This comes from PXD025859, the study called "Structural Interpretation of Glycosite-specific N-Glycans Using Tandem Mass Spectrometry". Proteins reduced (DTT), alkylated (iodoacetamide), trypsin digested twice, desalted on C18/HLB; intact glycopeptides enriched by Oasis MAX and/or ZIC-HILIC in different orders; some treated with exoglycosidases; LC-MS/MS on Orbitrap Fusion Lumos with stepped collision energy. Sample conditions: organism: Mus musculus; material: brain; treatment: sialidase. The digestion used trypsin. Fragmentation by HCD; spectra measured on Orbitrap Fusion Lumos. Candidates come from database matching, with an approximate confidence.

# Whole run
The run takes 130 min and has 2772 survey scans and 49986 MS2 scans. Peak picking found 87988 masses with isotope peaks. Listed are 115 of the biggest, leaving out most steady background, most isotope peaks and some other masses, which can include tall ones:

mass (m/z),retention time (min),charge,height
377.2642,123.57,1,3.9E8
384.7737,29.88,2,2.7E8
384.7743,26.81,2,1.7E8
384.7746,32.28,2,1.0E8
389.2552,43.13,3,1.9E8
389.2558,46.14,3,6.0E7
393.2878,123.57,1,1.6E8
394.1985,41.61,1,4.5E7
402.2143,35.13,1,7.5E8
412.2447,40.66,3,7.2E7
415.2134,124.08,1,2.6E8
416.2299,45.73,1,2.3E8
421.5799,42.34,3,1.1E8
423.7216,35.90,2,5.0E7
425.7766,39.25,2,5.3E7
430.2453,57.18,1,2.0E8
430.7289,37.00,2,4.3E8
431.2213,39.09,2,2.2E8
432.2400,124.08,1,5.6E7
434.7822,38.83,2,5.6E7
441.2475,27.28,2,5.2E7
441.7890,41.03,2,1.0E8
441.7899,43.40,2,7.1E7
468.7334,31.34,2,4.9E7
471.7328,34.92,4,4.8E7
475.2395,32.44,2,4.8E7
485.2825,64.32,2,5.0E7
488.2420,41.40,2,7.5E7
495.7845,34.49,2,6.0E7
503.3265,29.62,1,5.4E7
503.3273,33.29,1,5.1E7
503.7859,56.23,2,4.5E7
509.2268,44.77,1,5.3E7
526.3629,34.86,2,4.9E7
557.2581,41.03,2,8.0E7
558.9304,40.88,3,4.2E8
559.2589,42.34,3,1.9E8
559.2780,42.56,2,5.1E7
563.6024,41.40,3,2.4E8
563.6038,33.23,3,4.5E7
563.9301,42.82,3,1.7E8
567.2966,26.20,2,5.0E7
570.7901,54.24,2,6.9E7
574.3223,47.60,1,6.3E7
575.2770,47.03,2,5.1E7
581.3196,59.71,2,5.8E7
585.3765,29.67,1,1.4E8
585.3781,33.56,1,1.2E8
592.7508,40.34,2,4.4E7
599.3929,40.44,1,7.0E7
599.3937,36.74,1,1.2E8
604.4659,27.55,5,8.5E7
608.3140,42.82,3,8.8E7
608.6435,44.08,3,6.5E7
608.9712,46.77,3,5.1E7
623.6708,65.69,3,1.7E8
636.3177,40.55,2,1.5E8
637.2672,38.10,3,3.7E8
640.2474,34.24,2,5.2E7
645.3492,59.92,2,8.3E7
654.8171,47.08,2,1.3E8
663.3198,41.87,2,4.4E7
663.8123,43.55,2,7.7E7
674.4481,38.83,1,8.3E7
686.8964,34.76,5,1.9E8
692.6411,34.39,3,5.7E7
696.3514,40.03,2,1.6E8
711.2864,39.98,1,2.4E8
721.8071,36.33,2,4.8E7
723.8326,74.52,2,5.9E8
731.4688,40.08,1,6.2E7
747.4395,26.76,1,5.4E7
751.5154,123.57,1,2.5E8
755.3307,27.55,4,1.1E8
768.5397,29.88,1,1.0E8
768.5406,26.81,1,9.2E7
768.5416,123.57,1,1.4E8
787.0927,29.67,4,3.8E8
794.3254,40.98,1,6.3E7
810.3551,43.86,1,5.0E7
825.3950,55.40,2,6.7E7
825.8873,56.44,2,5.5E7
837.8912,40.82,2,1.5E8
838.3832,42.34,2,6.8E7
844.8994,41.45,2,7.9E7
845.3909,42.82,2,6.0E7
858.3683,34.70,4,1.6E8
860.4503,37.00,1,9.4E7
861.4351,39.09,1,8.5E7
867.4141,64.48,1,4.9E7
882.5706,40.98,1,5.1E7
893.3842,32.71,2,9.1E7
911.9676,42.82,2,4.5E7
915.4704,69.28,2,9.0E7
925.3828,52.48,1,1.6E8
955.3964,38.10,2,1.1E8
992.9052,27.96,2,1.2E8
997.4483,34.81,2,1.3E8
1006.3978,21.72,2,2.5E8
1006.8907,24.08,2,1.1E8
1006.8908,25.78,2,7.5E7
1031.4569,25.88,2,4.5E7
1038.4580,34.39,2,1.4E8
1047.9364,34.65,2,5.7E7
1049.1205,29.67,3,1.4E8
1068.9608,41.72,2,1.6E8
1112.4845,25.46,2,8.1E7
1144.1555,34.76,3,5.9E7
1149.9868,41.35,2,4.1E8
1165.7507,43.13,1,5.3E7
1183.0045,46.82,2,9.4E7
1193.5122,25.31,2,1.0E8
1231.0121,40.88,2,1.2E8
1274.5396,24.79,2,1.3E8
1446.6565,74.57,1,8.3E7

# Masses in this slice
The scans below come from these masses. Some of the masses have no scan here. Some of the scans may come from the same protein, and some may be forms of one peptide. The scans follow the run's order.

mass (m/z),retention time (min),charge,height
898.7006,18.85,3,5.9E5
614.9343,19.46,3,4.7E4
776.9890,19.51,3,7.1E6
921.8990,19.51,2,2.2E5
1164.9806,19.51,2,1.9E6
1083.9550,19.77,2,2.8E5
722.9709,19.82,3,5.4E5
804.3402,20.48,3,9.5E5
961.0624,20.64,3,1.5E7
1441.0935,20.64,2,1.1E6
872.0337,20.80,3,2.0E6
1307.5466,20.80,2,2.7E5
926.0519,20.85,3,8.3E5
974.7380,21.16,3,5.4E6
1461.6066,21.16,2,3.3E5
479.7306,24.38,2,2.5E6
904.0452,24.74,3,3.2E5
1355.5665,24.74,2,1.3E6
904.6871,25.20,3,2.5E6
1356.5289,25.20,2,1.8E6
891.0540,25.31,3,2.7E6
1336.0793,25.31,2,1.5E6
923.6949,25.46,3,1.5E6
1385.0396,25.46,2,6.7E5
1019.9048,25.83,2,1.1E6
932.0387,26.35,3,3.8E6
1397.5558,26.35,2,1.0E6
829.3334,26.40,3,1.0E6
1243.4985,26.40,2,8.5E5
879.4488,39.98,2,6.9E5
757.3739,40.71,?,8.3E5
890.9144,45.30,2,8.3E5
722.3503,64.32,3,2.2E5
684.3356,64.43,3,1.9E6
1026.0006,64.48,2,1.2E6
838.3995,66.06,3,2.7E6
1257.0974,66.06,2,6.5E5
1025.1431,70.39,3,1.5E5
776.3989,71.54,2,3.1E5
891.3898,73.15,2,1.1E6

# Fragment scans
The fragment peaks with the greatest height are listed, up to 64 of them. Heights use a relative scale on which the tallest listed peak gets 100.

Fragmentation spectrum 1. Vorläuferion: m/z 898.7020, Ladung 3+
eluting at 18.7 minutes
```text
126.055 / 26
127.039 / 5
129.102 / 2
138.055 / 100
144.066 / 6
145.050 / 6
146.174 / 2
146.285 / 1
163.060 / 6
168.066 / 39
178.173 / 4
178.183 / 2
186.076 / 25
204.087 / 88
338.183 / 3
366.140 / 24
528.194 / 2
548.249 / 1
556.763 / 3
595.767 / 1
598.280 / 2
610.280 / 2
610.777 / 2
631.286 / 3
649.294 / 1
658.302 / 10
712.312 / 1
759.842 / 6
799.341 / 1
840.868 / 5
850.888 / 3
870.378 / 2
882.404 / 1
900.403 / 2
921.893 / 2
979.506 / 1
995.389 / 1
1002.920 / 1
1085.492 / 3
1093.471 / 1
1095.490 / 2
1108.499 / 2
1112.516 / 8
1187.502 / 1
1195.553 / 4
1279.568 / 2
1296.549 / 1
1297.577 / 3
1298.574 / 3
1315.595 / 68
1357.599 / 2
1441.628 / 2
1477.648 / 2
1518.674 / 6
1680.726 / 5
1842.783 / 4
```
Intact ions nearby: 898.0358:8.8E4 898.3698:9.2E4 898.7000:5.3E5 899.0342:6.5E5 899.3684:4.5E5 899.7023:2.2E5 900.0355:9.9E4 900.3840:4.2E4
Peptide call: KNASNMEYR with an N-glycan of about 1582 Da, composition not settled [fairly confident, 90%]
Protein: Neuroplastin (Nptn, P97300)
Identified fragments: 138.055 (HexNAc fragment) | 144.066 (HexNAc fragment) | 168.066 (HexNAc-2H2O) | 186.076 (HexNAc-H2O) | 204.087 (HexNAc) | 338.183 (y2) | 366.140 (HexHexNAc) | 528.194 (Hex2HexNAc) | 556.763 (Y0^2) | 658.302 (Y1^2) | 712.312 (y5) | 759.842 (Y2^2) | 799.341 (y6) | 840.868 (Y3^2) | 870.378 (y7) | 921.893 (Y4^2) | 1002.920 (Y5^2) | 1112.516 (Y0) | 1315.595 (Y1) | 1518.674 (Y2) | 1680.726 (Y3) | 1842.783 (Y4)

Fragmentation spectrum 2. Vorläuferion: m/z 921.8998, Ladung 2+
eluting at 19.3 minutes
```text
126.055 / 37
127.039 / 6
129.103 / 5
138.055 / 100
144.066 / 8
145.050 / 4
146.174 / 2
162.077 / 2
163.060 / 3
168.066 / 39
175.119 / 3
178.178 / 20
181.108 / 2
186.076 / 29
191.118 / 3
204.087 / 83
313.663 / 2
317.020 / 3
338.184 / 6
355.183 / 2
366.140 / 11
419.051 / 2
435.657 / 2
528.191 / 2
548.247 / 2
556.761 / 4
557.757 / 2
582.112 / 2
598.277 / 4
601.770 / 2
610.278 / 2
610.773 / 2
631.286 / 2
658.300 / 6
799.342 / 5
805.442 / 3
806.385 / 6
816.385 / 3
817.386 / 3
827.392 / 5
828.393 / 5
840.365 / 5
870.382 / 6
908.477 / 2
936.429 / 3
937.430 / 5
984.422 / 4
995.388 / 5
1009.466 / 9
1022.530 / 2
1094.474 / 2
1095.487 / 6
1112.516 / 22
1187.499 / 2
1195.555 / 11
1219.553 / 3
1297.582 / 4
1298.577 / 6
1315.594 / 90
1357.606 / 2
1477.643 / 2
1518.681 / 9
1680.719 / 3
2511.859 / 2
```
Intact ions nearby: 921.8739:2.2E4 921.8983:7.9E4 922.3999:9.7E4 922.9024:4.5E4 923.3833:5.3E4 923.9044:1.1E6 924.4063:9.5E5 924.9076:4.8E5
Peptide call: KN(HexNAc2Hex2)ASNMEYR [fairly confident, 90%]
Protein: Neuroplastin (Nptn, P97300)
Identified fragments: 138.055 (HexNAc fragment) | 144.066 (HexNAc fragment) | 168.066 (HexNAc-2H2O) | 175.119 (y1) | 186.076 (HexNAc-H2O) | 204.087 (HexNAc) | 338.184 (y2) | 366.140 (HexHexNAc) | 528.191 (Hex2HexNAc) | 556.761 (Y0^2) | 658.300 (Y1^2) | 799.342 (y6) | 870.382 (y7) | 984.422 (y8) | 1112.516 (Y0) | 1315.594 (Y1) | 1518.681 (Y2) | 1680.719 (Y3)

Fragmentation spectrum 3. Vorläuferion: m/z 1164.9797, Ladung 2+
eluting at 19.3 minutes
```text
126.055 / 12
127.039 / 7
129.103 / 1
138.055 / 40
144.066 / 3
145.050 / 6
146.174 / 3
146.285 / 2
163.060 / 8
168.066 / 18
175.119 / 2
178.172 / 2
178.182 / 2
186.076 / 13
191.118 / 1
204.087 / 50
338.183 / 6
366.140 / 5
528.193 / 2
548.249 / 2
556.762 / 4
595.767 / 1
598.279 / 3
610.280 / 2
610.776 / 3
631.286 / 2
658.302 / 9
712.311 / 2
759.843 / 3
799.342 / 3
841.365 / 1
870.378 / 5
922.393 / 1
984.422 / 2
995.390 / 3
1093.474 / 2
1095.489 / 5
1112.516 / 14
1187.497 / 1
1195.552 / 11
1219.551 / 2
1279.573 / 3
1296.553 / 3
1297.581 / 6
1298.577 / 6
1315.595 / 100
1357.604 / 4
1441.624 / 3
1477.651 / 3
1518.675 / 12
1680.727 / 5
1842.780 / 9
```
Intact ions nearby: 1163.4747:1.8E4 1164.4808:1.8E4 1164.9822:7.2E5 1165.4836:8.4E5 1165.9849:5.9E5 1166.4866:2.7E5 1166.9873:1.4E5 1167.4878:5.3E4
Peptide call: KN(HexNAc2Hex5)ASNMEYR [fairly confident, 90%]
Protein: Neuroplastin (Nptn, P97300)
Identified fragments: 138.055 (HexNAc fragment) | 144.066 (HexNAc fragment) | 168.066 (HexNAc-2H2O) | 175.119 (y1) | 186.076 (HexNAc-H2O) | 204.087 (HexNAc) | 338.183 (y2) | 366.140 (HexHexNAc) | 528.193 (Hex2HexNAc) | 556.762 (Y0^2) | 658.302 (Y1^2) | 712.311 (y5) | 759.843 (Y2^2) | 799.342 (y6) | 870.378 (y7) | 984.422 (y8) | 1112.516 (Y0) | 1315.595 (Y1) | 1518.675 (Y2) | 1680.727 (Y3) | 1842.780 (Y4)

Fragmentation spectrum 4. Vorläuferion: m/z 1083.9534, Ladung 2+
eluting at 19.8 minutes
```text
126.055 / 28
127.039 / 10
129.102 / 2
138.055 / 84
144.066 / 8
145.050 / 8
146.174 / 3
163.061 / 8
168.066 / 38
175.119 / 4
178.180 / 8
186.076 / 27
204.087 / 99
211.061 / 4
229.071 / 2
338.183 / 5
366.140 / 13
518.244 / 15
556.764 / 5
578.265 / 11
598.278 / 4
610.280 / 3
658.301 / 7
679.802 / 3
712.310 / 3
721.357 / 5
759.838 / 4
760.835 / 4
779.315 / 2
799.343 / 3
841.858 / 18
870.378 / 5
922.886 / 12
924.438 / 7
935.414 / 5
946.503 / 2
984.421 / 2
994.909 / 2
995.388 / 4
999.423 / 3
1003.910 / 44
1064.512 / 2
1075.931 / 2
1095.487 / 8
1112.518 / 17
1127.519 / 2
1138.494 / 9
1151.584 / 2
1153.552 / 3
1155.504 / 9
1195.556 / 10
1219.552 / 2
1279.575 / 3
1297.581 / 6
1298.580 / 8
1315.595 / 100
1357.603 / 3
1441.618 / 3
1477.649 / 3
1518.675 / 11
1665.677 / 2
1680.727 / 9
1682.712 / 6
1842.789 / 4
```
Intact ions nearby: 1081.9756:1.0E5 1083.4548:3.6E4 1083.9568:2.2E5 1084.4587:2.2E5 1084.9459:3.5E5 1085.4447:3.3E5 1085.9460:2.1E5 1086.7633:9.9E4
Peptide call: KN(HexNAc2Hex4)ASNMEYR [fairly confident, 90%]
Protein: Neuroplastin (Nptn, P97300)
Identified fragments: 138.055 (HexNAc fragment) | 144.066 (HexNAc fragment) | 168.066 (HexNAc-2H2O) | 175.119 (y1) | 186.076 (HexNAc-H2O) | 204.087 (HexNAc) | 338.183 (y2) | 366.140 (HexHexNAc) | 556.764 (Y0^2) | 658.301 (Y1^2) | 712.310 (y5) | 759.838 (Y2^2) | 799.343 (y6) | 870.378 (y7) | 984.421 (y8) | 1112.518 (Y0) | 1315.595 (Y1) | 1518.675 (Y2) | 1680.727 (Y3) | 1842.789 (Y4)

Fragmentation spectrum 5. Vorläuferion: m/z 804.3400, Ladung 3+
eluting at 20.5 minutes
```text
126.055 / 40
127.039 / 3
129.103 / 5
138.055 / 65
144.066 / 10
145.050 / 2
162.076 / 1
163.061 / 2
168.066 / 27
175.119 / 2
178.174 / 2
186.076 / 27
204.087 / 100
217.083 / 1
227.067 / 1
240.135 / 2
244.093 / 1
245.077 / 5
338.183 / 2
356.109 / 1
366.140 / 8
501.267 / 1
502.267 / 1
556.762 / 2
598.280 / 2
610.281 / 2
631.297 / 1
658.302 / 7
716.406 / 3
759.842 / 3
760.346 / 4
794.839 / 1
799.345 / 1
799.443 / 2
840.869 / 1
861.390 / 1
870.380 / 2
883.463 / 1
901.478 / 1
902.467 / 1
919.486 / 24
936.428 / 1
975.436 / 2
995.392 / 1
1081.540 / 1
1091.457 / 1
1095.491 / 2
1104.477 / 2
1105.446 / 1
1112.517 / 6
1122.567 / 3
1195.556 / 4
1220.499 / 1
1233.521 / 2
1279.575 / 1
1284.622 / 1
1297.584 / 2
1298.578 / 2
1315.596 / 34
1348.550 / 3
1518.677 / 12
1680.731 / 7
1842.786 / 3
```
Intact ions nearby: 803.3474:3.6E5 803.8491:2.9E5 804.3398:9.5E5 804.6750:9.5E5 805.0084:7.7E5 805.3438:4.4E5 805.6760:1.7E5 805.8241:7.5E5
Peptide call: KN(HexNAc4Hex3)ASNMEYR [fairly confident, 90%]
Protein: Neuroplastin (Nptn, P97300)
Identified fragments: 138.055 (HexNAc fragment) | 144.066 (HexNAc fragment) | 168.066 (HexNAc-2H2O) | 175.119 (y1) | 186.076 (HexNAc-H2O) | 204.087 (HexNAc) | 338.183 (y2) | 366.140 (HexHexNAc) | 556.762 (Y0^2) | 658.302 (Y1^2) | 759.842 (Y2^2) | 760.346 (Y2^2 isotope) | 799.345 (y6) | 840.869 (Y3^2) | 870.380 (y7) | 1112.517 (Y0) | 1315.596 (Y1) | 1518.677 (Y2) | 1680.731 (Y3) | 1842.786 (Y4)

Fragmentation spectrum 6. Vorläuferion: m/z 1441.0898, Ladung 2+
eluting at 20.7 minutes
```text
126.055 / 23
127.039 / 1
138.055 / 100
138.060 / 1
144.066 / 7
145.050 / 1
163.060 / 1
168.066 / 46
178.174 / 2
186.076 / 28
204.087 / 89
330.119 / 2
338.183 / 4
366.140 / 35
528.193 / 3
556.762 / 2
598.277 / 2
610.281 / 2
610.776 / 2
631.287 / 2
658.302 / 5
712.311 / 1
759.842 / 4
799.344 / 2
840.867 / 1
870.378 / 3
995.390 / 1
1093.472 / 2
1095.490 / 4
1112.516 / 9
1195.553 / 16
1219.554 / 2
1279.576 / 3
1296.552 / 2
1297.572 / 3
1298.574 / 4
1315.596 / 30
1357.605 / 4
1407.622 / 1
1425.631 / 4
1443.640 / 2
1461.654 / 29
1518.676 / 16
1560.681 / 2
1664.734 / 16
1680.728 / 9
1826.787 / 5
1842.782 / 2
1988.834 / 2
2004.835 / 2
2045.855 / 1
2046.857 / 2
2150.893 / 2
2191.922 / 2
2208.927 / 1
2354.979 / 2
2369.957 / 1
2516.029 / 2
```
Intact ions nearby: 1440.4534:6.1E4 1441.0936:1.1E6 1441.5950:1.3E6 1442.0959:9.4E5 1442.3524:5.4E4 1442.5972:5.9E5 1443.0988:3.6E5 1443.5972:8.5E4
Peptide call: KN(HexNAc4Hex5Fuc1)ASNMEYR [fairly confident, 90%]
Protein: Neuroplastin (Nptn, P97300)
Identified fragments: 138.055 (HexNAc fragment) | 144.066 (HexNAc fragment) | 168.066 (HexNAc-2H2O) | 186.076 (HexNAc-H2O) | 204.087 (HexNAc) | 338.183 (y2) | 366.140 (HexHexNAc) | 528.193 (Hex2HexNAc) | 556.762 (Y0^2) | 598.277 (y4) | 658.302 (Y1^2) | 712.311 (y5) | 759.842 (Y2^2) | 799.344 (y6) | 840.867 (Y3^2) | 870.378 (y7) | 1112.516 (Y0) | 1315.596 (Y1) | 1461.654 (Y1+Fuc) | 1518.676 (Y2) | 1664.734 (Y2+Fuc) | 1680.728 (Y3) | 1842.782 (Y4) | 2004.835 (Y5)

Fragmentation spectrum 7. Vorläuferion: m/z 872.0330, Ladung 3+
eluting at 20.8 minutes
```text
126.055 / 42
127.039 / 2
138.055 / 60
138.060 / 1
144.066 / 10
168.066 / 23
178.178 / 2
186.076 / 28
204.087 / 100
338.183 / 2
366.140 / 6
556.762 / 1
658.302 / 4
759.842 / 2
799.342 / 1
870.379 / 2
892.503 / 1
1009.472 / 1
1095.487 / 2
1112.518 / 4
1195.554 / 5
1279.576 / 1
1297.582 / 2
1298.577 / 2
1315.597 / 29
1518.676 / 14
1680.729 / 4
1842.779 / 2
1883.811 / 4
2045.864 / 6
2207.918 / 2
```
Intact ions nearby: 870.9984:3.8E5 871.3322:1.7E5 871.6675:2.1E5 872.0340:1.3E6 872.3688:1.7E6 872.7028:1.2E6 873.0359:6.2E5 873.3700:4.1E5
Peptide call: KN(HexNAc5Hex3)ASNMEYR [fairly confident, 90%]
Protein: Neuroplastin (Nptn, P97300)
Identified fragments: 138.055 (HexNAc fragment) | 144.066 (HexNAc fragment) | 168.066 (HexNAc-2H2O) | 186.076 (HexNAc-H2O) | 204.087 (HexNAc) | 338.183 (y2) | 366.140 (HexHexNAc) | 556.762 (Y0^2) | 658.302 (Y1^2) | 759.842 (Y2^2) | 799.342 (y6) | 870.379 (y7) | 1112.518 (Y0) | 1315.597 (Y1) | 1518.676 (Y2) | 1680.729 (Y3) | 1842.779 (Y4)

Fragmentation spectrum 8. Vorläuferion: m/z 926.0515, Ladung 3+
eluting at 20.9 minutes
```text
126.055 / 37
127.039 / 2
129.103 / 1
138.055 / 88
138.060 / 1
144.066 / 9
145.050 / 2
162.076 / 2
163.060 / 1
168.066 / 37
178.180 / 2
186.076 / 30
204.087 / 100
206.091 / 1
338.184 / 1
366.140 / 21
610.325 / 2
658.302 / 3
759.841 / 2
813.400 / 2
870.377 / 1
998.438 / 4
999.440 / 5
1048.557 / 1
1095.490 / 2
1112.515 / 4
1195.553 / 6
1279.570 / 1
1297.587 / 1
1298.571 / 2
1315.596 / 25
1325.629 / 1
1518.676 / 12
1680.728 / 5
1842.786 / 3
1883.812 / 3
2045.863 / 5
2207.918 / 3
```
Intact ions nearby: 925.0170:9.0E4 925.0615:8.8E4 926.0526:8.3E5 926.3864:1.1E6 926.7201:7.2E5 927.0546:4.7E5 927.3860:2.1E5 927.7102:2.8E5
Peptide call: KN(HexNAc5Hex4)ASNMEYR [fairly confident, 90%]
Protein: Neuroplastin (Nptn, P97300)
Identified fragments: 138.055 (HexNAc fragment) | 144.066 (HexNAc fragment) | 168.066 (HexNAc-2H2O) | 186.076 (HexNAc-H2O) | 204.087 (HexNAc) | 338.184 (y2) | 366.140 (HexHexNAc) | 658.302 (Y1^2) | 759.841 (Y2^2) | 870.377 (y7) | 1112.515 (Y0) | 1315.596 (Y1) | 1518.676 (Y2) | 1680.728 (Y3) | 1842.786 (Y4)

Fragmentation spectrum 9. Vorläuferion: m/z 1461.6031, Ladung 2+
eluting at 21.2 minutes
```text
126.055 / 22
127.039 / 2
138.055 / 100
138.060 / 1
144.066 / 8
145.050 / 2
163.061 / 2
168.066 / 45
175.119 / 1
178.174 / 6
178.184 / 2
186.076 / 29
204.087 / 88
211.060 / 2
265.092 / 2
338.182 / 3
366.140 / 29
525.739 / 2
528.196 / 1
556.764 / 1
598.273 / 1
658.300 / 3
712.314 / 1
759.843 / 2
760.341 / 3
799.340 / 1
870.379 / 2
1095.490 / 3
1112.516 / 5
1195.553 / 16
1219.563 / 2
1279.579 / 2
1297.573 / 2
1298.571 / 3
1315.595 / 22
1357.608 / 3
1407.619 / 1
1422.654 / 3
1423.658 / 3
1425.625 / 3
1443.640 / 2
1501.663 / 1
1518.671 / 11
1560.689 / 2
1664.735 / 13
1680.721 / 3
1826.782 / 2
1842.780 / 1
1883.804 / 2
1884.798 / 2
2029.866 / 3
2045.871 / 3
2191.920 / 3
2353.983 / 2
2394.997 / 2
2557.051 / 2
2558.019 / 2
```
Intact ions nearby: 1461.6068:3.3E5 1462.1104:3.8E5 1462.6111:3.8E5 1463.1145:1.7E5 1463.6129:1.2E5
Peptide call: KN(HexNAc5Hex4Fuc1)ASNMEYR [fairly confident, 90%]
Protein: Neuroplastin (Nptn, P97300)
Identified fragments: 138.055 (HexNAc fragment) | 144.066 (HexNAc fragment) | 168.066 (HexNAc-2H2O) | 175.119 (y1) | 186.076 (HexNAc-H2O) | 204.087 (HexNAc) | 338.182 (y2) | 366.140 (HexHexNAc) | 528.196 (Hex2HexNAc) | 556.764 (Y0^2) | 598.273 (y4) | 658.300 (Y1^2) | 712.314 (y5) | 759.843 (Y2^2) | 760.341 (Y2^2 isotope) | 799.340 (y6) | 870.379 (y7) | 1112.516 (Y0) | 1315.595 (Y1) | 1518.671 (Y2) | 1664.735 (Y2+Fuc) | 1680.721 (Y3) | 1842.780 (Y4)

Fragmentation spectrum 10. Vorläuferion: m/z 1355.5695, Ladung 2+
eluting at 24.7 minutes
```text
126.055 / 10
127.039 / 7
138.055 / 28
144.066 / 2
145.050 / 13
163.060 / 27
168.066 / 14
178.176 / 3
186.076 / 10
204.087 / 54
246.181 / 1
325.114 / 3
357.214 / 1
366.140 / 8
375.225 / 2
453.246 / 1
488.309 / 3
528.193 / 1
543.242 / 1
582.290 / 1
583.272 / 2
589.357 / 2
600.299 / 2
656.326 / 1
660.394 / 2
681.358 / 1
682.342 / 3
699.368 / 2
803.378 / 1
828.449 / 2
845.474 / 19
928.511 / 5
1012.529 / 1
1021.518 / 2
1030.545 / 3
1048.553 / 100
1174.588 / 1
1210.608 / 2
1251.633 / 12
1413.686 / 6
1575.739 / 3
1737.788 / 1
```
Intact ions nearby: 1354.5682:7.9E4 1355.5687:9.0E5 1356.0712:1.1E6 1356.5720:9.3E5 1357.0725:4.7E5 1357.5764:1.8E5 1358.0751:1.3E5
Peptide call: ANATIEVK carrying about 1865 Da of N-glycan of unsettled composition [fairly confident, 90%]
Protein: Neuroplastin (Nptn, P97300)
Identified fragments: 138.055 (HexNAc fragment) | 144.066 (HexNAc fragment) | 168.066 (HexNAc-2H2O) | 186.076 (HexNAc-H2O) | 204.087 (HexNAc) | 246.181 (y2) | 357.214 (y3-H2O) | 366.140 (HexHexNAc) | 375.225 (y3) | 453.246 (b5-H2O) | 488.309 (y4) | 528.193 (Hex2HexNAc) | 582.290 (b6-H2O) | 583.272 (b6-NH3) | 589.357 (y5) | 600.299 (b6) | 660.394 (y6) | 681.358 (b7-H2O) | 682.342 (b7-NH3) | 699.368 (b7) | 845.474 (Y0) | 1048.553 (Y1) | 1251.633 (Y2) | 1413.686 (Y3) | 1575.739 (Y4) | 1737.788 (Y5)

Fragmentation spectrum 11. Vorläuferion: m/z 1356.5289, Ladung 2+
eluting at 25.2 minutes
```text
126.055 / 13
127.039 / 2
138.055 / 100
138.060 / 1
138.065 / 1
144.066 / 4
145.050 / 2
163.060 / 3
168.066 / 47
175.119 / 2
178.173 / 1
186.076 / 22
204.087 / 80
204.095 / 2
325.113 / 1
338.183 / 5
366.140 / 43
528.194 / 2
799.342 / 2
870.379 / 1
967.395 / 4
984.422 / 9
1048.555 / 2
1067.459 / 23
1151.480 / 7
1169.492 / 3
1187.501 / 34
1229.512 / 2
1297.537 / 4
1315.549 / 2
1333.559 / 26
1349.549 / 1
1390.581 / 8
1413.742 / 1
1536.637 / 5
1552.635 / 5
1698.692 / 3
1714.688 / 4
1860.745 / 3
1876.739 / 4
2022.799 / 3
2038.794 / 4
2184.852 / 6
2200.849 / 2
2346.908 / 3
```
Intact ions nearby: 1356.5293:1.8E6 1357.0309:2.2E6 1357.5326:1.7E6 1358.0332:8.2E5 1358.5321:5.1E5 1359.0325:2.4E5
Peptide call: N(HexNAc3Hex6Fuc1)ASNMEYR [fairly confident, 90%]
Protein: Neuroplastin (Nptn, P97300)
Identified fragments: 138.055 (HexNAc fragment) | 144.066 (HexNAc fragment) | 168.066 (HexNAc-2H2O) | 175.119 (y1) | 186.076 (HexNAc-H2O) | 204.087 (HexNAc) | 338.183 (y2) | 366.140 (HexHexNAc) | 528.194 (Hex2HexNAc) | 799.342 (y6) | 870.379 (y7) | 984.422 (Y0) | 1187.501 (Y1) | 1333.559 (Y1+Fuc) | 1390.581 (Y2) | 1536.637 (Y2+Fuc) | 1552.635 (Y3) | 1714.688 (Y4) | 1876.739 (Y5)

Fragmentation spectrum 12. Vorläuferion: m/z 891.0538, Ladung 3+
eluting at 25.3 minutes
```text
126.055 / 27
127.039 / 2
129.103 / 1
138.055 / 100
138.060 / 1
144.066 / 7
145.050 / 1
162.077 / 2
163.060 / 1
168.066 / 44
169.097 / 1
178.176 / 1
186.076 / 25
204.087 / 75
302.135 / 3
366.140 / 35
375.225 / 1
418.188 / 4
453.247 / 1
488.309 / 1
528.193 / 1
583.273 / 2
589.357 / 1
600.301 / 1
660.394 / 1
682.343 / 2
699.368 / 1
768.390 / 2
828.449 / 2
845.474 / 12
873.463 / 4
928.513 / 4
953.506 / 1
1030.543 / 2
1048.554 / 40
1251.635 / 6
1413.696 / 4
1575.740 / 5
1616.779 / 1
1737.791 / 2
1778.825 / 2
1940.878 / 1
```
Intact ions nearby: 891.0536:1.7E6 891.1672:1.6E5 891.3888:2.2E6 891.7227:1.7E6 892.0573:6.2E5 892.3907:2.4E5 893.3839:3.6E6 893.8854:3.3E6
Peptide call: AN(HexNAc5Hex5)ATIEVK [fairly confident, 90%]
Protein: Neuroplastin (Nptn, P97300)
Identified fragments: 129.103 (y1-H2O) | 138.055 (HexNAc fragment) | 144.066 (HexNAc fragment) | 168.066 (HexNAc-2H2O) | 186.076 (HexNAc-H2O) | 204.087 (HexNAc) | 366.140 (HexHexNAc) | 375.225 (y3) | 453.247 (b5-H2O) | 488.309 (y4) | 528.193 (Hex2HexNAc) | 583.273 (b6-NH3) | 589.357 (y5) | 600.301 (b6) | 660.394 (y6) | 682.343 (b7-NH3) | 699.368 (b7) | 845.474 (Y0) | 1048.554 (Y1) | 1251.635 (Y2) | 1413.696 (Y3) | 1575.740 (Y4) | 1737.791 (Y5)

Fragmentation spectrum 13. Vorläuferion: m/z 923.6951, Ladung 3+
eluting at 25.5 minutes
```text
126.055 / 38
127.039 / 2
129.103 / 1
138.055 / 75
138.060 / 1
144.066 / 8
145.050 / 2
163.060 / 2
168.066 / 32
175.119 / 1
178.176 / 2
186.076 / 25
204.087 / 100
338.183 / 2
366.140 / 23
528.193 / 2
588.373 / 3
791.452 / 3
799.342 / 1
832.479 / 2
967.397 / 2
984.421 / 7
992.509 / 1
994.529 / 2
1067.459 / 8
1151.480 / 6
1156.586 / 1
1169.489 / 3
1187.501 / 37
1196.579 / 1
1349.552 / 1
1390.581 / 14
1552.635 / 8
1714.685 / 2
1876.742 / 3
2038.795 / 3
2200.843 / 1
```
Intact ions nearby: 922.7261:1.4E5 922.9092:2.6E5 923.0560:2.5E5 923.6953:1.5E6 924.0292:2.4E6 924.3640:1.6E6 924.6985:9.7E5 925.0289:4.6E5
Peptide call: N(HexNAc4Hex6)ASNMEYR [fairly confident, 90%]
Protein: Neuroplastin (Nptn, P97300)
Identified fragments: 138.055 (HexNAc fragment) | 144.066 (HexNAc fragment) | 168.066 (HexNAc-2H2O) | 175.119 (y1) | 186.076 (HexNAc-H2O) | 204.087 (HexNAc) | 338.183 (y2) | 366.140 (HexHexNAc) | 528.193 (Hex2HexNAc) | 799.342 (y6) | 984.421 (Y0) | 1187.501 (Y1) | 1390.581 (Y2) | 1552.635 (Y3) | 1714.685 (Y4) | 1876.742 (Y5)

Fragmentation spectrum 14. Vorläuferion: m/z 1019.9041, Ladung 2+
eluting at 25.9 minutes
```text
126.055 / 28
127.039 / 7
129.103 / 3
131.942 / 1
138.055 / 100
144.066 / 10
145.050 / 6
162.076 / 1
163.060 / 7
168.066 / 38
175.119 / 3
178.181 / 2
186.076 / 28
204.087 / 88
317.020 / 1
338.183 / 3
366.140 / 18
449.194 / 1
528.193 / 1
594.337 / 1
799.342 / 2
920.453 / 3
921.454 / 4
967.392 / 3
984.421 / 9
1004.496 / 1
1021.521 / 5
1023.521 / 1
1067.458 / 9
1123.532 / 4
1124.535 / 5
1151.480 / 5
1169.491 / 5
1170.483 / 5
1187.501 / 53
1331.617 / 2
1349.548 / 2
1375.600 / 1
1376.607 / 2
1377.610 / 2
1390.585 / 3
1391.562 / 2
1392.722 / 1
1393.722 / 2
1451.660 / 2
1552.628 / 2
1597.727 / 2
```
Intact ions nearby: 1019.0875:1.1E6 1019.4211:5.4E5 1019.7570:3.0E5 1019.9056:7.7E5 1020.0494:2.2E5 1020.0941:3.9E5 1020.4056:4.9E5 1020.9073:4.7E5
Peptide call: N(HexNAc2Hex4)ASNMEYR [fairly confident, 90%]
Protein: Neuroplastin (Nptn, P97300)
Identified fragments: 138.055 (HexNAc fragment) | 144.066 (HexNAc fragment) | 168.066 (HexNAc-2H2O) | 175.119 (y1) | 186.076 (HexNAc-H2O) | 204.087 (HexNAc) | 338.183 (y2) | 366.140 (HexHexNAc) | 528.193 (Hex2HexNAc) | 799.342 (y6) | 984.421 (Y0) | 1187.501 (Y1) | 1390.585 (Y2) | 1552.628 (Y3)

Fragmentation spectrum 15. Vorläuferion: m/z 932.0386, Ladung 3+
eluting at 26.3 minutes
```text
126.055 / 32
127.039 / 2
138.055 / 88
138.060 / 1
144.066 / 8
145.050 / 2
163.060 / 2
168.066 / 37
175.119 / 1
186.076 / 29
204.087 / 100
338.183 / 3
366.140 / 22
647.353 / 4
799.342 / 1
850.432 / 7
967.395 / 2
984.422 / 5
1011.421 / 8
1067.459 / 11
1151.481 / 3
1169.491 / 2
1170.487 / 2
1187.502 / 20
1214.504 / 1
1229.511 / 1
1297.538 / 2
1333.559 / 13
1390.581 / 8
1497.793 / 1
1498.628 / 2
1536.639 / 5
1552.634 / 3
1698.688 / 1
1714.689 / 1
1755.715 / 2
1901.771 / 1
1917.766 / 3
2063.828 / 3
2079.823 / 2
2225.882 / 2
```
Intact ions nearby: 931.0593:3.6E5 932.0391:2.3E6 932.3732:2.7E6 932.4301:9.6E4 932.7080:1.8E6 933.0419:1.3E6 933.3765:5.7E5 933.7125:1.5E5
Peptide call: N(HexNAc5Hex4Fuc1)ASNMEYR [fairly confident, 90%]
Protein: Neuroplastin (Nptn, P97300)
Identified fragments: 138.055 (HexNAc fragment) | 144.066 (HexNAc fragment) | 168.066 (HexNAc-2H2O) | 175.119 (y1) | 186.076 (HexNAc-H2O) | 204.087 (HexNAc) | 338.183 (y2) | 366.140 (HexHexNAc) | 799.342 (y6) | 984.422 (Y0) | 1187.502 (Y1) | 1333.559 (Y1+Fuc) | 1390.581 (Y2) | 1536.639 (Y2+Fuc) | 1552.634 (Y3) | 1714.689 (Y4)

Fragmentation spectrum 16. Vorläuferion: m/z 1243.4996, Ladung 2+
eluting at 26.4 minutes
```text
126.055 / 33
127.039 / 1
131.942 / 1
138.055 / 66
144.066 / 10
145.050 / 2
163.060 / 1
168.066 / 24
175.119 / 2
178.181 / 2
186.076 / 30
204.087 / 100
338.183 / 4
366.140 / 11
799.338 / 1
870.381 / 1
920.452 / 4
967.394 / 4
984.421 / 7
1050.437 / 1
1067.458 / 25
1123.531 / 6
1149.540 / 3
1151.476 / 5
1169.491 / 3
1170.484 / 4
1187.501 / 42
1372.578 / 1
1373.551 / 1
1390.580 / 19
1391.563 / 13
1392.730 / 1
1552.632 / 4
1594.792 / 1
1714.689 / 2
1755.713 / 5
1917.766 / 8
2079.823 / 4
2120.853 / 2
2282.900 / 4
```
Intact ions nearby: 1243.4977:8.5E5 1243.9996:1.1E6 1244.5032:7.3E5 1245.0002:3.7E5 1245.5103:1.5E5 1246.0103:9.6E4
Peptide call: N(HexNAc5Hex3)ASNMEYR [fairly confident, 90%]
Protein: Neuroplastin (Nptn, P97300)
Identified fragments: 138.055 (HexNAc fragment) | 144.066 (HexNAc fragment) | 168.066 (HexNAc-2H2O) | 175.119 (y1) | 186.076 (HexNAc-H2O) | 204.087 (HexNAc) | 338.183 (y2) | 366.140 (HexHexNAc) | 799.338 (y6) | 870.381 (y7) | 984.421 (Y0) | 1187.501 (Y1) | 1390.580 (Y2) | 1552.632 (Y3) | 1714.689 (Y4)

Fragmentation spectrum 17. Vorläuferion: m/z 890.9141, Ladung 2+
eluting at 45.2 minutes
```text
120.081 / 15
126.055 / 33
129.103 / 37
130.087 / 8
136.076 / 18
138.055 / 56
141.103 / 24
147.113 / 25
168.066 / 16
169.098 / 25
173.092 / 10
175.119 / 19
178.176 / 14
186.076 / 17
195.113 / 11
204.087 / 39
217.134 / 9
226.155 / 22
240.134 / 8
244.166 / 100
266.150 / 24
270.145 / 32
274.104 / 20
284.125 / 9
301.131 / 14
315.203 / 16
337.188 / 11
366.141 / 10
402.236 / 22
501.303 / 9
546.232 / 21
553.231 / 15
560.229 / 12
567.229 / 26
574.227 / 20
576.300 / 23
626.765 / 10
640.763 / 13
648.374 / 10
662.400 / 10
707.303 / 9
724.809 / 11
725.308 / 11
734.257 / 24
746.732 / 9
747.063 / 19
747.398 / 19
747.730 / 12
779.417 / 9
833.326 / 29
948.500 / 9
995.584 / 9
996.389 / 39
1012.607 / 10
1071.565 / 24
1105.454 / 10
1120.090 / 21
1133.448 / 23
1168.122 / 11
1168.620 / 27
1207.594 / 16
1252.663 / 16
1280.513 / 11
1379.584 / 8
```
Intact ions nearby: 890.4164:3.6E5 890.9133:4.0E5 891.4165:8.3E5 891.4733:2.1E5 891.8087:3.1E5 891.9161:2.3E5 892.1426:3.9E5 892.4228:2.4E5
Peptide call: SGEYHC(cam)VYHFVSAPK [confident, 99%]
Protein: Neuroplastin (Nptn, P97300)
Identified fragments: 120.081 (imm. F) | 129.103 (y1-H2O) | 130.087 (y1-NH3) | 136.076 (imm. Y) | 147.113 (y1) | 226.155 (y2-H2O) | 244.166 (y2) | 274.104 (b3) | 315.203 (y3) | 402.236 (y4) | 501.303 (y5) | 546.232 (a5) | 560.229 (internal YHC(cam)V) | 567.229 (b9^2) | 574.227 (b5) | 640.763 (b10^2) | 648.374 (y6) | 724.809 (b12-H2O^2) | 725.308 (b12-H2O^2 isotope) | 734.257 (b6) | 833.326 (b7) | 948.500 (y8) | 996.389 (b8) | 1105.454 (a9) | 1133.448 (b9) | 1207.594 (y10) | 1280.513 (b10) | 1379.584 (b11)

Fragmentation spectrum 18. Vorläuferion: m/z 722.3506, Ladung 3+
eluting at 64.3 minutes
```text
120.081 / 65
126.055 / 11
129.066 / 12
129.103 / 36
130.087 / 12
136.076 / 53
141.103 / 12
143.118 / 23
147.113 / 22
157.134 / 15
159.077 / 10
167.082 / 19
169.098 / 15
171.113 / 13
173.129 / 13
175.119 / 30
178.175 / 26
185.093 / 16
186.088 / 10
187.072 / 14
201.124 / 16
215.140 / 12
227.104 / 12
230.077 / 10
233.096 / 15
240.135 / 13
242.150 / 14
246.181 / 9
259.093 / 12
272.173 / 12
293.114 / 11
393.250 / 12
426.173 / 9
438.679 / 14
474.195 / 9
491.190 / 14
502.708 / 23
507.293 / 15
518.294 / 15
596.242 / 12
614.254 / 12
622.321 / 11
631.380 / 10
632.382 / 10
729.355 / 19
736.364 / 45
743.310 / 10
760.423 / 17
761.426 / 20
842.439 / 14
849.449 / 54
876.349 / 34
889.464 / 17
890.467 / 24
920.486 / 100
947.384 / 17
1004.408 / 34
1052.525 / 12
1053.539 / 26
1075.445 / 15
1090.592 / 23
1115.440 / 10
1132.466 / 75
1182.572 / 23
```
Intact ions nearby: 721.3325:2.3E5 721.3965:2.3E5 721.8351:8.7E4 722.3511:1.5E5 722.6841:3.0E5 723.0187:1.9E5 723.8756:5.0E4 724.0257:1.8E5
Peptide call: NSHSSTFDAGAGIALNDNFVK [confident, 99%]
Protein: Glyceraldehyde-3-phosphate dehydrogenase (Gapdh, P16858)
Identified fragments: 120.081 (imm. F) | 129.066 (internal AG) | 129.103 (y1-H2O) | 130.087 (y1-NH3) | 143.118 (internal GI-CO) | 147.113 (y1) | 159.077 (internal DA-CO) | 171.113 (internal GI) | 186.088 (internal GAG) | 187.072 (internal DA) | 230.077 (internal ND) | 242.150 (internal AGI) | 246.181 (y2) | 393.250 (y3) | 426.173 (b4) | 438.679 (b8^2) | 474.195 (b9^2) | 491.190 (internal NDNF) | 502.708 (b10^2) | 507.293 (y4) | 596.242 (b6-H2O) | 614.254 (b6) | 622.321 (y5) | 736.364 (y6) | 743.310 (b7-H2O) | 849.449 (y7) | 876.349 (b8) | 920.486 (y8) | 947.384 (b9) | 1004.408 (b10) | 1075.445 (b11) | 1090.592 (y10) | 1115.440 (b12-NH3) | 1132.466 (b12)

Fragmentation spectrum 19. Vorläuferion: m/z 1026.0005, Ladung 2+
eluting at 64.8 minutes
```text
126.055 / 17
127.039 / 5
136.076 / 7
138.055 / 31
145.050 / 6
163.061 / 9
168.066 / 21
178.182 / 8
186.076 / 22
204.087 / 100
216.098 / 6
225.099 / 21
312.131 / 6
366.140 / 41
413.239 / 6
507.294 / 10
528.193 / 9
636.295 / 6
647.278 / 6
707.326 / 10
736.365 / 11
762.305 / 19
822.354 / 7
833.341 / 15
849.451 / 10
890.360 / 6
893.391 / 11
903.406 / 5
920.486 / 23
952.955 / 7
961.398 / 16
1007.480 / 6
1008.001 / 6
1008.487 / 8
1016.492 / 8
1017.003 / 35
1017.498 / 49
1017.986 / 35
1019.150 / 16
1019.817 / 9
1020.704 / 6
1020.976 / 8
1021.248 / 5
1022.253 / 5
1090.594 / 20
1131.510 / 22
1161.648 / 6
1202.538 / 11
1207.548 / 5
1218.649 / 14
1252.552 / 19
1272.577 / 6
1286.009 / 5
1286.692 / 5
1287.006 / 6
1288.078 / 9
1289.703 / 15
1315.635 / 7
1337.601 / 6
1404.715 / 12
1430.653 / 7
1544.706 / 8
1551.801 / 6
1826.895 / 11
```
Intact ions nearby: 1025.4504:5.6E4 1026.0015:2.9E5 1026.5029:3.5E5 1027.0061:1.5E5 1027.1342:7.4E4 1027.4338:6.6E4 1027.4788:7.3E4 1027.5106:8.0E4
Relative to scan 18, the neutral mass is about 114.04 Da lighter. Recurring here: scan 18's y4, y6, y7, y8 and y10. Moved by the same mass: scan 18's b4 to 312.131 (b3 here), b8 to 762.305 (b7 here), b9 to 833.341 (b8 here), b10 to 890.360 (b9 here), b11 to 961.398 (b10 here).
Peptide call: SHSSTFDAGAGIALNDNFVK [confident, 99%]
Protein: Glyceraldehyde-3-phosphate dehydrogenase (Gapdh, P16858)
Identified fragments: 225.099 (b2) | 312.131 (b3) | 507.294 (y4) | 647.278 (b6) | 736.365 (y6) | 762.305 (b7) | 833.341 (b8) | 849.451 (y7) | 890.360 (b9) | 903.406 (b18^2) | 920.486 (y8) | 952.955 (b19^2) | 961.398 (b10) | 1017.003 (precursor-H2O^2) | 1017.498 (precursor-NH3^2) | 1090.594 (y10) | 1131.510 (b12) | 1161.648 (y11) | 1202.538 (b13) | 1218.649 (y12) | 1289.703 (y13) | 1315.635 (b14) | 1404.715 (y14) | 1544.706 (b16) | 1551.801 (y15) | 1826.895 (y18)

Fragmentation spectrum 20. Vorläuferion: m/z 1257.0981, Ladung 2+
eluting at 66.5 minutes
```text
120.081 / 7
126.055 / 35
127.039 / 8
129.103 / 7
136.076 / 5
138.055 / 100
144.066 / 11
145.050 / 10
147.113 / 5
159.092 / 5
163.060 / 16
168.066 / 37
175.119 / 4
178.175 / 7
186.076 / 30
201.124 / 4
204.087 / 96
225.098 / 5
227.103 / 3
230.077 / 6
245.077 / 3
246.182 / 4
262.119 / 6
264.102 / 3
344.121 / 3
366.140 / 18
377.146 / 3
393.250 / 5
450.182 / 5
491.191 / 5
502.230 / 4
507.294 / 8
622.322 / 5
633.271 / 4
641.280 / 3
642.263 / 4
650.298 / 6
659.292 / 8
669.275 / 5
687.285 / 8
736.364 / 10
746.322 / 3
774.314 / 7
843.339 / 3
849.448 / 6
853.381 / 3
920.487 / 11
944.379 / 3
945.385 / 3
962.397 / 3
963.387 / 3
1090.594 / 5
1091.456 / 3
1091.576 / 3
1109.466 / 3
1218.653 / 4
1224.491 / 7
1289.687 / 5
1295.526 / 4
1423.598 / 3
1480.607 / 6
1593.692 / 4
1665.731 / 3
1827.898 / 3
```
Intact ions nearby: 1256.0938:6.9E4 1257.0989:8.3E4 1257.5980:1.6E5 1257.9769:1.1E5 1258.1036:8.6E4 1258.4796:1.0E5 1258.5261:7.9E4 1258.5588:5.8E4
Against scan 18, this peptide measures about 348.15 Da heavier. Recurring here: scan 18's y2, y3, y4, y5, y6, y7, y8 and y10. Moved by the same mass: that scan's b4 to 774.314 (b7 here), b6 to 962.397 (b9 here), b8 to 1224.491 (b11 here), b9 to 1295.526 (b12 here), b11 to 1423.598 (b14 here).
Peptide call: FNSNSHSSTFDAGAGIALNDNFVK [confident, 99%]
Protein: Glyceraldehyde-3-phosphate dehydrogenase (Gapdh, P16858)
Identified fragments: 120.081 (imm. F) | 129.103 (y1-H2O) | 147.113 (y1) | 246.182 (y2) | 262.119 (b2) | 344.121 (internal NDN) | 377.146 (internal DNF) | 393.250 (y3) | 491.191 (internal NDNF) | 507.294 (y4) | 622.322 (y5) | 659.292 (a6) | 669.275 (b6-H2O) | 687.285 (b6) | 736.364 (y6) | 746.322 (a7) | 774.314 (b7) | 843.339 (b8-H2O) | 849.448 (y7) | 920.487 (y8) | 944.379 (b9-H2O) | 945.385 (b9-H2O isotope) | 962.397 (b9) | 1090.594 (y10) | 1091.456 (b10-H2O) | 1109.466 (b10) | 1218.653 (y12) | 1224.491 (b11) | 1289.687 (y13) | 1295.526 (b12) | 1423.598 (b14) | 1480.607 (b15) | 1593.692 (b16)

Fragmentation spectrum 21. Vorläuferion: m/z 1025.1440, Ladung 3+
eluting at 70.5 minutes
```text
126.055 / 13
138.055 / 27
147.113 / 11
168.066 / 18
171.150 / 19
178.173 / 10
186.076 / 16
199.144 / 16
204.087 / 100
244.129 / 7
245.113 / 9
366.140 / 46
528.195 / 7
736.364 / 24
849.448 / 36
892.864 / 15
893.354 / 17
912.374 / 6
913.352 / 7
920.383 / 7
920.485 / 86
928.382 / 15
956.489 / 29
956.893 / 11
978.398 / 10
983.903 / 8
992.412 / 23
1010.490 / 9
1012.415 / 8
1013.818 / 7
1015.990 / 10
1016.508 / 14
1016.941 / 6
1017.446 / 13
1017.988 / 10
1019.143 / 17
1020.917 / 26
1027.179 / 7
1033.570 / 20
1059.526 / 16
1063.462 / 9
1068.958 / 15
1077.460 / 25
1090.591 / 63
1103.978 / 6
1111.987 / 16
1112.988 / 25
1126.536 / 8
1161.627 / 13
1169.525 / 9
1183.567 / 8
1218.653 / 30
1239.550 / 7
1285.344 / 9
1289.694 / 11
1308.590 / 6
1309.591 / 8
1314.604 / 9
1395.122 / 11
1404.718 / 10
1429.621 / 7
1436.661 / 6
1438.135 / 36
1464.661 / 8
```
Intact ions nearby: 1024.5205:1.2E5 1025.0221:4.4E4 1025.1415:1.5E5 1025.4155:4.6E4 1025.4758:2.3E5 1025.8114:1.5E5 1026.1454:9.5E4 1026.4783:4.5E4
Compared with scan 20, this peptide measures about 560.23 Da heavier. The peaks in common include scan 20's y1, y6, y7, y8, y10, y12 and y13.
Peptide call: VVSC(cam)DFNSNSHSSTFDAGAGIALNDNFVK [confident, 99%]
Protein: Glyceraldehyde-3-phosphate dehydrogenase (Gapdh, P16858)
Identified fragments: 147.113 (y1) | 171.150 (a2) | 199.144 (b2) | 736.364 (y6) | 849.448 (y7) | 892.864 (b16^2) | 920.485 (y8) | 928.382 (b17^2) | 956.893 (b18^2) | 983.903 (b19-NH3^2) | 992.412 (b19^2) | 1012.415 (b20-NH3^2) | 1019.143 (precursor-H2O^3) | 1020.917 (b20^2) | 1033.570 (y9) | 1068.958 (b21-NH3^2) | 1077.460 (b21^2) | 1090.591 (y10) | 1103.978 (b22-H2O^2) | 1112.988 (b22^2) | 1126.536 (y22^2) | 1161.627 (y11) | 1169.525 (b23^2) | 1183.567 (y23^2) | 1218.653 (y12) | 1289.694 (y13) | 1314.604 (y25^2) | 1404.718 (y14) | 1429.621 (y27-NH3^2) | 1438.135 (y27^2)

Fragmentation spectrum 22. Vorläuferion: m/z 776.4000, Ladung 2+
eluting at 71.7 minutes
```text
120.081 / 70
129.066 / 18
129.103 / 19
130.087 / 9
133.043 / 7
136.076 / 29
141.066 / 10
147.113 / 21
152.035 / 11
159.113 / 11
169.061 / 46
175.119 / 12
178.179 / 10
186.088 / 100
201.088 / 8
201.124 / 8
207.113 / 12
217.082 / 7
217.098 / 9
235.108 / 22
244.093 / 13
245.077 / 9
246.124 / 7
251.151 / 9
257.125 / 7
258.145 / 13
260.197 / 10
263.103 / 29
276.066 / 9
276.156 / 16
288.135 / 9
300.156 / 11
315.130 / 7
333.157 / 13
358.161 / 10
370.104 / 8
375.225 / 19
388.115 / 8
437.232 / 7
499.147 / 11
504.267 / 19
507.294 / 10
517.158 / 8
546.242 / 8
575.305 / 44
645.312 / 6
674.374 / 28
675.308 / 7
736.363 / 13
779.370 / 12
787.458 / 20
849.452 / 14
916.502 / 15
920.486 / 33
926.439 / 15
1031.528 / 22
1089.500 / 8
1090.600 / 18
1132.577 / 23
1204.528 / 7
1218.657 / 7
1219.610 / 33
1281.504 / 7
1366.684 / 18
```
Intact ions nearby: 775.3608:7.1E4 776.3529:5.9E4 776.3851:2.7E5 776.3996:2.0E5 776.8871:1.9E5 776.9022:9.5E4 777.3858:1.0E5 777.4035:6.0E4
Against scan 19, the neutral mass is about 499.20 Da lighter. The peaks in common include scan 19's y4, y6, y7, y8, y10 and y12. Moved by the same mass: scan 19's b7 to 263.103 (b2 here).
Peptide call: FDAGAGIALNDNFVK [confident, 99%]
Protein: Glyceraldehyde-3-phosphate dehydrogenase (Gapdh, P16858)
Identified fragments: 120.081 (imm. F) | 129.103 (y1-H2O) | 130.087 (y1-NH3) | 147.113 (y1) | 186.088 (internal GAG) | 235.108 (a2) | 244.093 (internal DAG) | 257.125 (internal AGAG) | 263.103 (b2) | 315.130 (internal DAGA) | 507.294 (y4) | 736.363 (y6) | 849.452 (y7) | 920.486 (y8) | 1090.600 (y10) | 1218.657 (y12)

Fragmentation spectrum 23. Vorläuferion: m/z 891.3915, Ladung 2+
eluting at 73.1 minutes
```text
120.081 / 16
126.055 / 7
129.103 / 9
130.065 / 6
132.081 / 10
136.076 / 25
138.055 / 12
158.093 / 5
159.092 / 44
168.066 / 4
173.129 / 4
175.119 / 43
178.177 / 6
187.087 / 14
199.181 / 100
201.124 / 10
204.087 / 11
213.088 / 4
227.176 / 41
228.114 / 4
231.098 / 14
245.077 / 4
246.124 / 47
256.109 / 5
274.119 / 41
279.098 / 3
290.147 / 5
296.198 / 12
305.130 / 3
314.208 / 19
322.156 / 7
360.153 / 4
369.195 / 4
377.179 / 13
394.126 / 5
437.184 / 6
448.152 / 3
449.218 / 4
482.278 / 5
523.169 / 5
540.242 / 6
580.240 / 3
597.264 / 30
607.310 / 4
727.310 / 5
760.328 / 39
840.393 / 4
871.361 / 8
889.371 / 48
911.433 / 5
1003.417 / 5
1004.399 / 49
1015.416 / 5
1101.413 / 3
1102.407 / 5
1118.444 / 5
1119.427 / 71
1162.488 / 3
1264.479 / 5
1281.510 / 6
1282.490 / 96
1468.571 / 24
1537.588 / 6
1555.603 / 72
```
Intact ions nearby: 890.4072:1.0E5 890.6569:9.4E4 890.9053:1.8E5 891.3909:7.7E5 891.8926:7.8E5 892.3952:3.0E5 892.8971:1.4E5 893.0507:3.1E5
Peptide call: LISWYDN(deam)EYGYSN(deam)R [confident, 99%]
Protein: Glyceraldehyde-3-phosphate dehydrogenase (Gapdh, P16858) (or a close relative)
Identified fragments: 136.076 (imm. Y) | 158.093 (y1-NH3) | 159.092 (imm. W) | 173.129 (internal IS-CO) | 175.119 (y1) | 199.181 (a2) | 201.124 (internal IS) | 227.176 (b2) | 245.077 (internal N(deam)E) | 246.124 (internal SW-CO) | 256.109 (internal SW-H2O) | 274.119 (internal SW) | 279.098 (internal YD) | 290.147 (y2) | 296.198 (b3-H2O) | 314.208 (b3) | 360.153 (y3-NH3) | 377.179 (y3) | 394.126 (internal YDN(deam)) | 437.184 (internal SWY) | 482.278 (b4-H2O) | 523.169 (internal YDN(deam)E) | 540.242 (y4) | 580.240 (y5-NH3) | 597.264 (y5) | 760.328 (y6) | 871.361 (y7-H2O) | 889.371 (y7) | 1004.399 (y8) | 1101.413 (y9-H2O) | 1102.407 (y9-NH3) | 1119.427 (y9) | 1264.479 (y10-H2O) | 1282.490 (y10) | 1468.571 (y11) | 1537.588 (y12-H2O) | 1555.603 (y12)

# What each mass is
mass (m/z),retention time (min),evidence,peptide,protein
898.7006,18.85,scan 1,"KNASNMEYR with an N-glycan of about 1582 Da, composition not settled",Nptn
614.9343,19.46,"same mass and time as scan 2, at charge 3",KN(HexNAc2Hex2)ASNMEYR,Nptn
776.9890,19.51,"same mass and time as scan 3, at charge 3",KN(HexNAc2Hex5)ASNMEYR,Nptn
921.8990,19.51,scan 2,KN(HexNAc2Hex2)ASNMEYR,Nptn
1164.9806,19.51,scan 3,KN(HexNAc2Hex5)ASNMEYR,Nptn
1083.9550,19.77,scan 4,KN(HexNAc2Hex4)ASNMEYR,Nptn
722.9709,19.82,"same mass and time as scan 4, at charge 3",KN(HexNAc2Hex4)ASNMEYR,Nptn
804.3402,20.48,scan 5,KN(HexNAc4Hex3)ASNMEYR,Nptn
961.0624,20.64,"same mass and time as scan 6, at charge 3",KN(HexNAc4Hex5Fuc1)ASNMEYR,Nptn
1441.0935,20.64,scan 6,KN(HexNAc4Hex5Fuc1)ASNMEYR,Nptn
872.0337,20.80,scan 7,KN(HexNAc5Hex3)ASNMEYR,Nptn
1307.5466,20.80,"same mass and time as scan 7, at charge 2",KN(HexNAc5Hex3)ASNMEYR,Nptn
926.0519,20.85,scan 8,KN(HexNAc5Hex4)ASNMEYR,Nptn
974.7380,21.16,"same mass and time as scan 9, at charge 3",KN(HexNAc5Hex4Fuc1)ASNMEYR,Nptn
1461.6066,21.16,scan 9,KN(HexNAc5Hex4Fuc1)ASNMEYR,Nptn
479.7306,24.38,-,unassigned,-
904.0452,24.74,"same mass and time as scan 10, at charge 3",ANATIEVK plus an N-glycan near 1865 Da; its composition is open,Nptn
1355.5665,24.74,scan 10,ANATIEVK plus an N-glycan near 1865 Da; its composition is open,Nptn
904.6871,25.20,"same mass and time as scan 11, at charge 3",N(HexNAc3Hex6Fuc1)ASNMEYR,Nptn
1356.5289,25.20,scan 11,N(HexNAc3Hex6Fuc1)ASNMEYR,Nptn
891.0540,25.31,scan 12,AN(HexNAc5Hex5)ATIEVK,Nptn
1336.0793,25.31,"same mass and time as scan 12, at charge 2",AN(HexNAc5Hex5)ATIEVK,Nptn
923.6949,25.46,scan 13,N(HexNAc4Hex6)ASNMEYR,Nptn
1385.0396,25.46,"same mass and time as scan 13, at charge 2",N(HexNAc4Hex6)ASNMEYR,Nptn
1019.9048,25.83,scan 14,N(HexNAc2Hex4)ASNMEYR,Nptn
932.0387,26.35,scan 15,N(HexNAc5Hex4Fuc1)ASNMEYR,Nptn
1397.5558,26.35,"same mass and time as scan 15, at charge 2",N(HexNAc5Hex4Fuc1)ASNMEYR,Nptn
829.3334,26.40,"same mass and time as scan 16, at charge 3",N(HexNAc5Hex3)ASNMEYR,Nptn
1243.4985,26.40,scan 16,N(HexNAc5Hex3)ASNMEYR,Nptn
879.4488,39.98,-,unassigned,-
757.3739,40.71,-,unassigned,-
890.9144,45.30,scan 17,SGEYHC(cam)VYHFVSAPK,Nptn
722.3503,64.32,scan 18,NSHSSTFDAGAGIALNDNFVK,Gapdh
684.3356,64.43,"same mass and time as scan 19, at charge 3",SHSSTFDAGAGIALNDNFVK,Gapdh
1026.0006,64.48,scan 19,SHSSTFDAGAGIALNDNFVK,Gapdh
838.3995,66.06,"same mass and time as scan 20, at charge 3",FNSNSHSSTFDAGAGIALNDNFVK,Gapdh
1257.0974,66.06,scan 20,FNSNSHSSTFDAGAGIALNDNFVK,Gapdh
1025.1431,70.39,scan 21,VVSC(cam)DFNSNSHSSTFDAGAGIALNDNFVK,Gapdh
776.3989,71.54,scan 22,FDAGAGIALNDNFVK,Gapdh
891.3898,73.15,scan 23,LISWYDN(deam)EYGYSN(deam)R,Gapdh (or a close relative)

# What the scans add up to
- Scans 1, 2, 3, 4, 5, 6, 7, 8, 9, 10, 11, 12, 13, 14, 15, 16 and 17: 4 peptides of Neuroplastin (Nptn, P97300). These scans cover residues 195-203 and 212-234 of its 397 residues.
- Scans 18, 19, 20, 21, 22 and 23: 6 peptides of Glyceraldehyde-3-phosphate dehydrogenase (Gapdh, P16858). These scans cover residues 279-321 of its 333 residues. 1 of the peptides could also come from a close relative.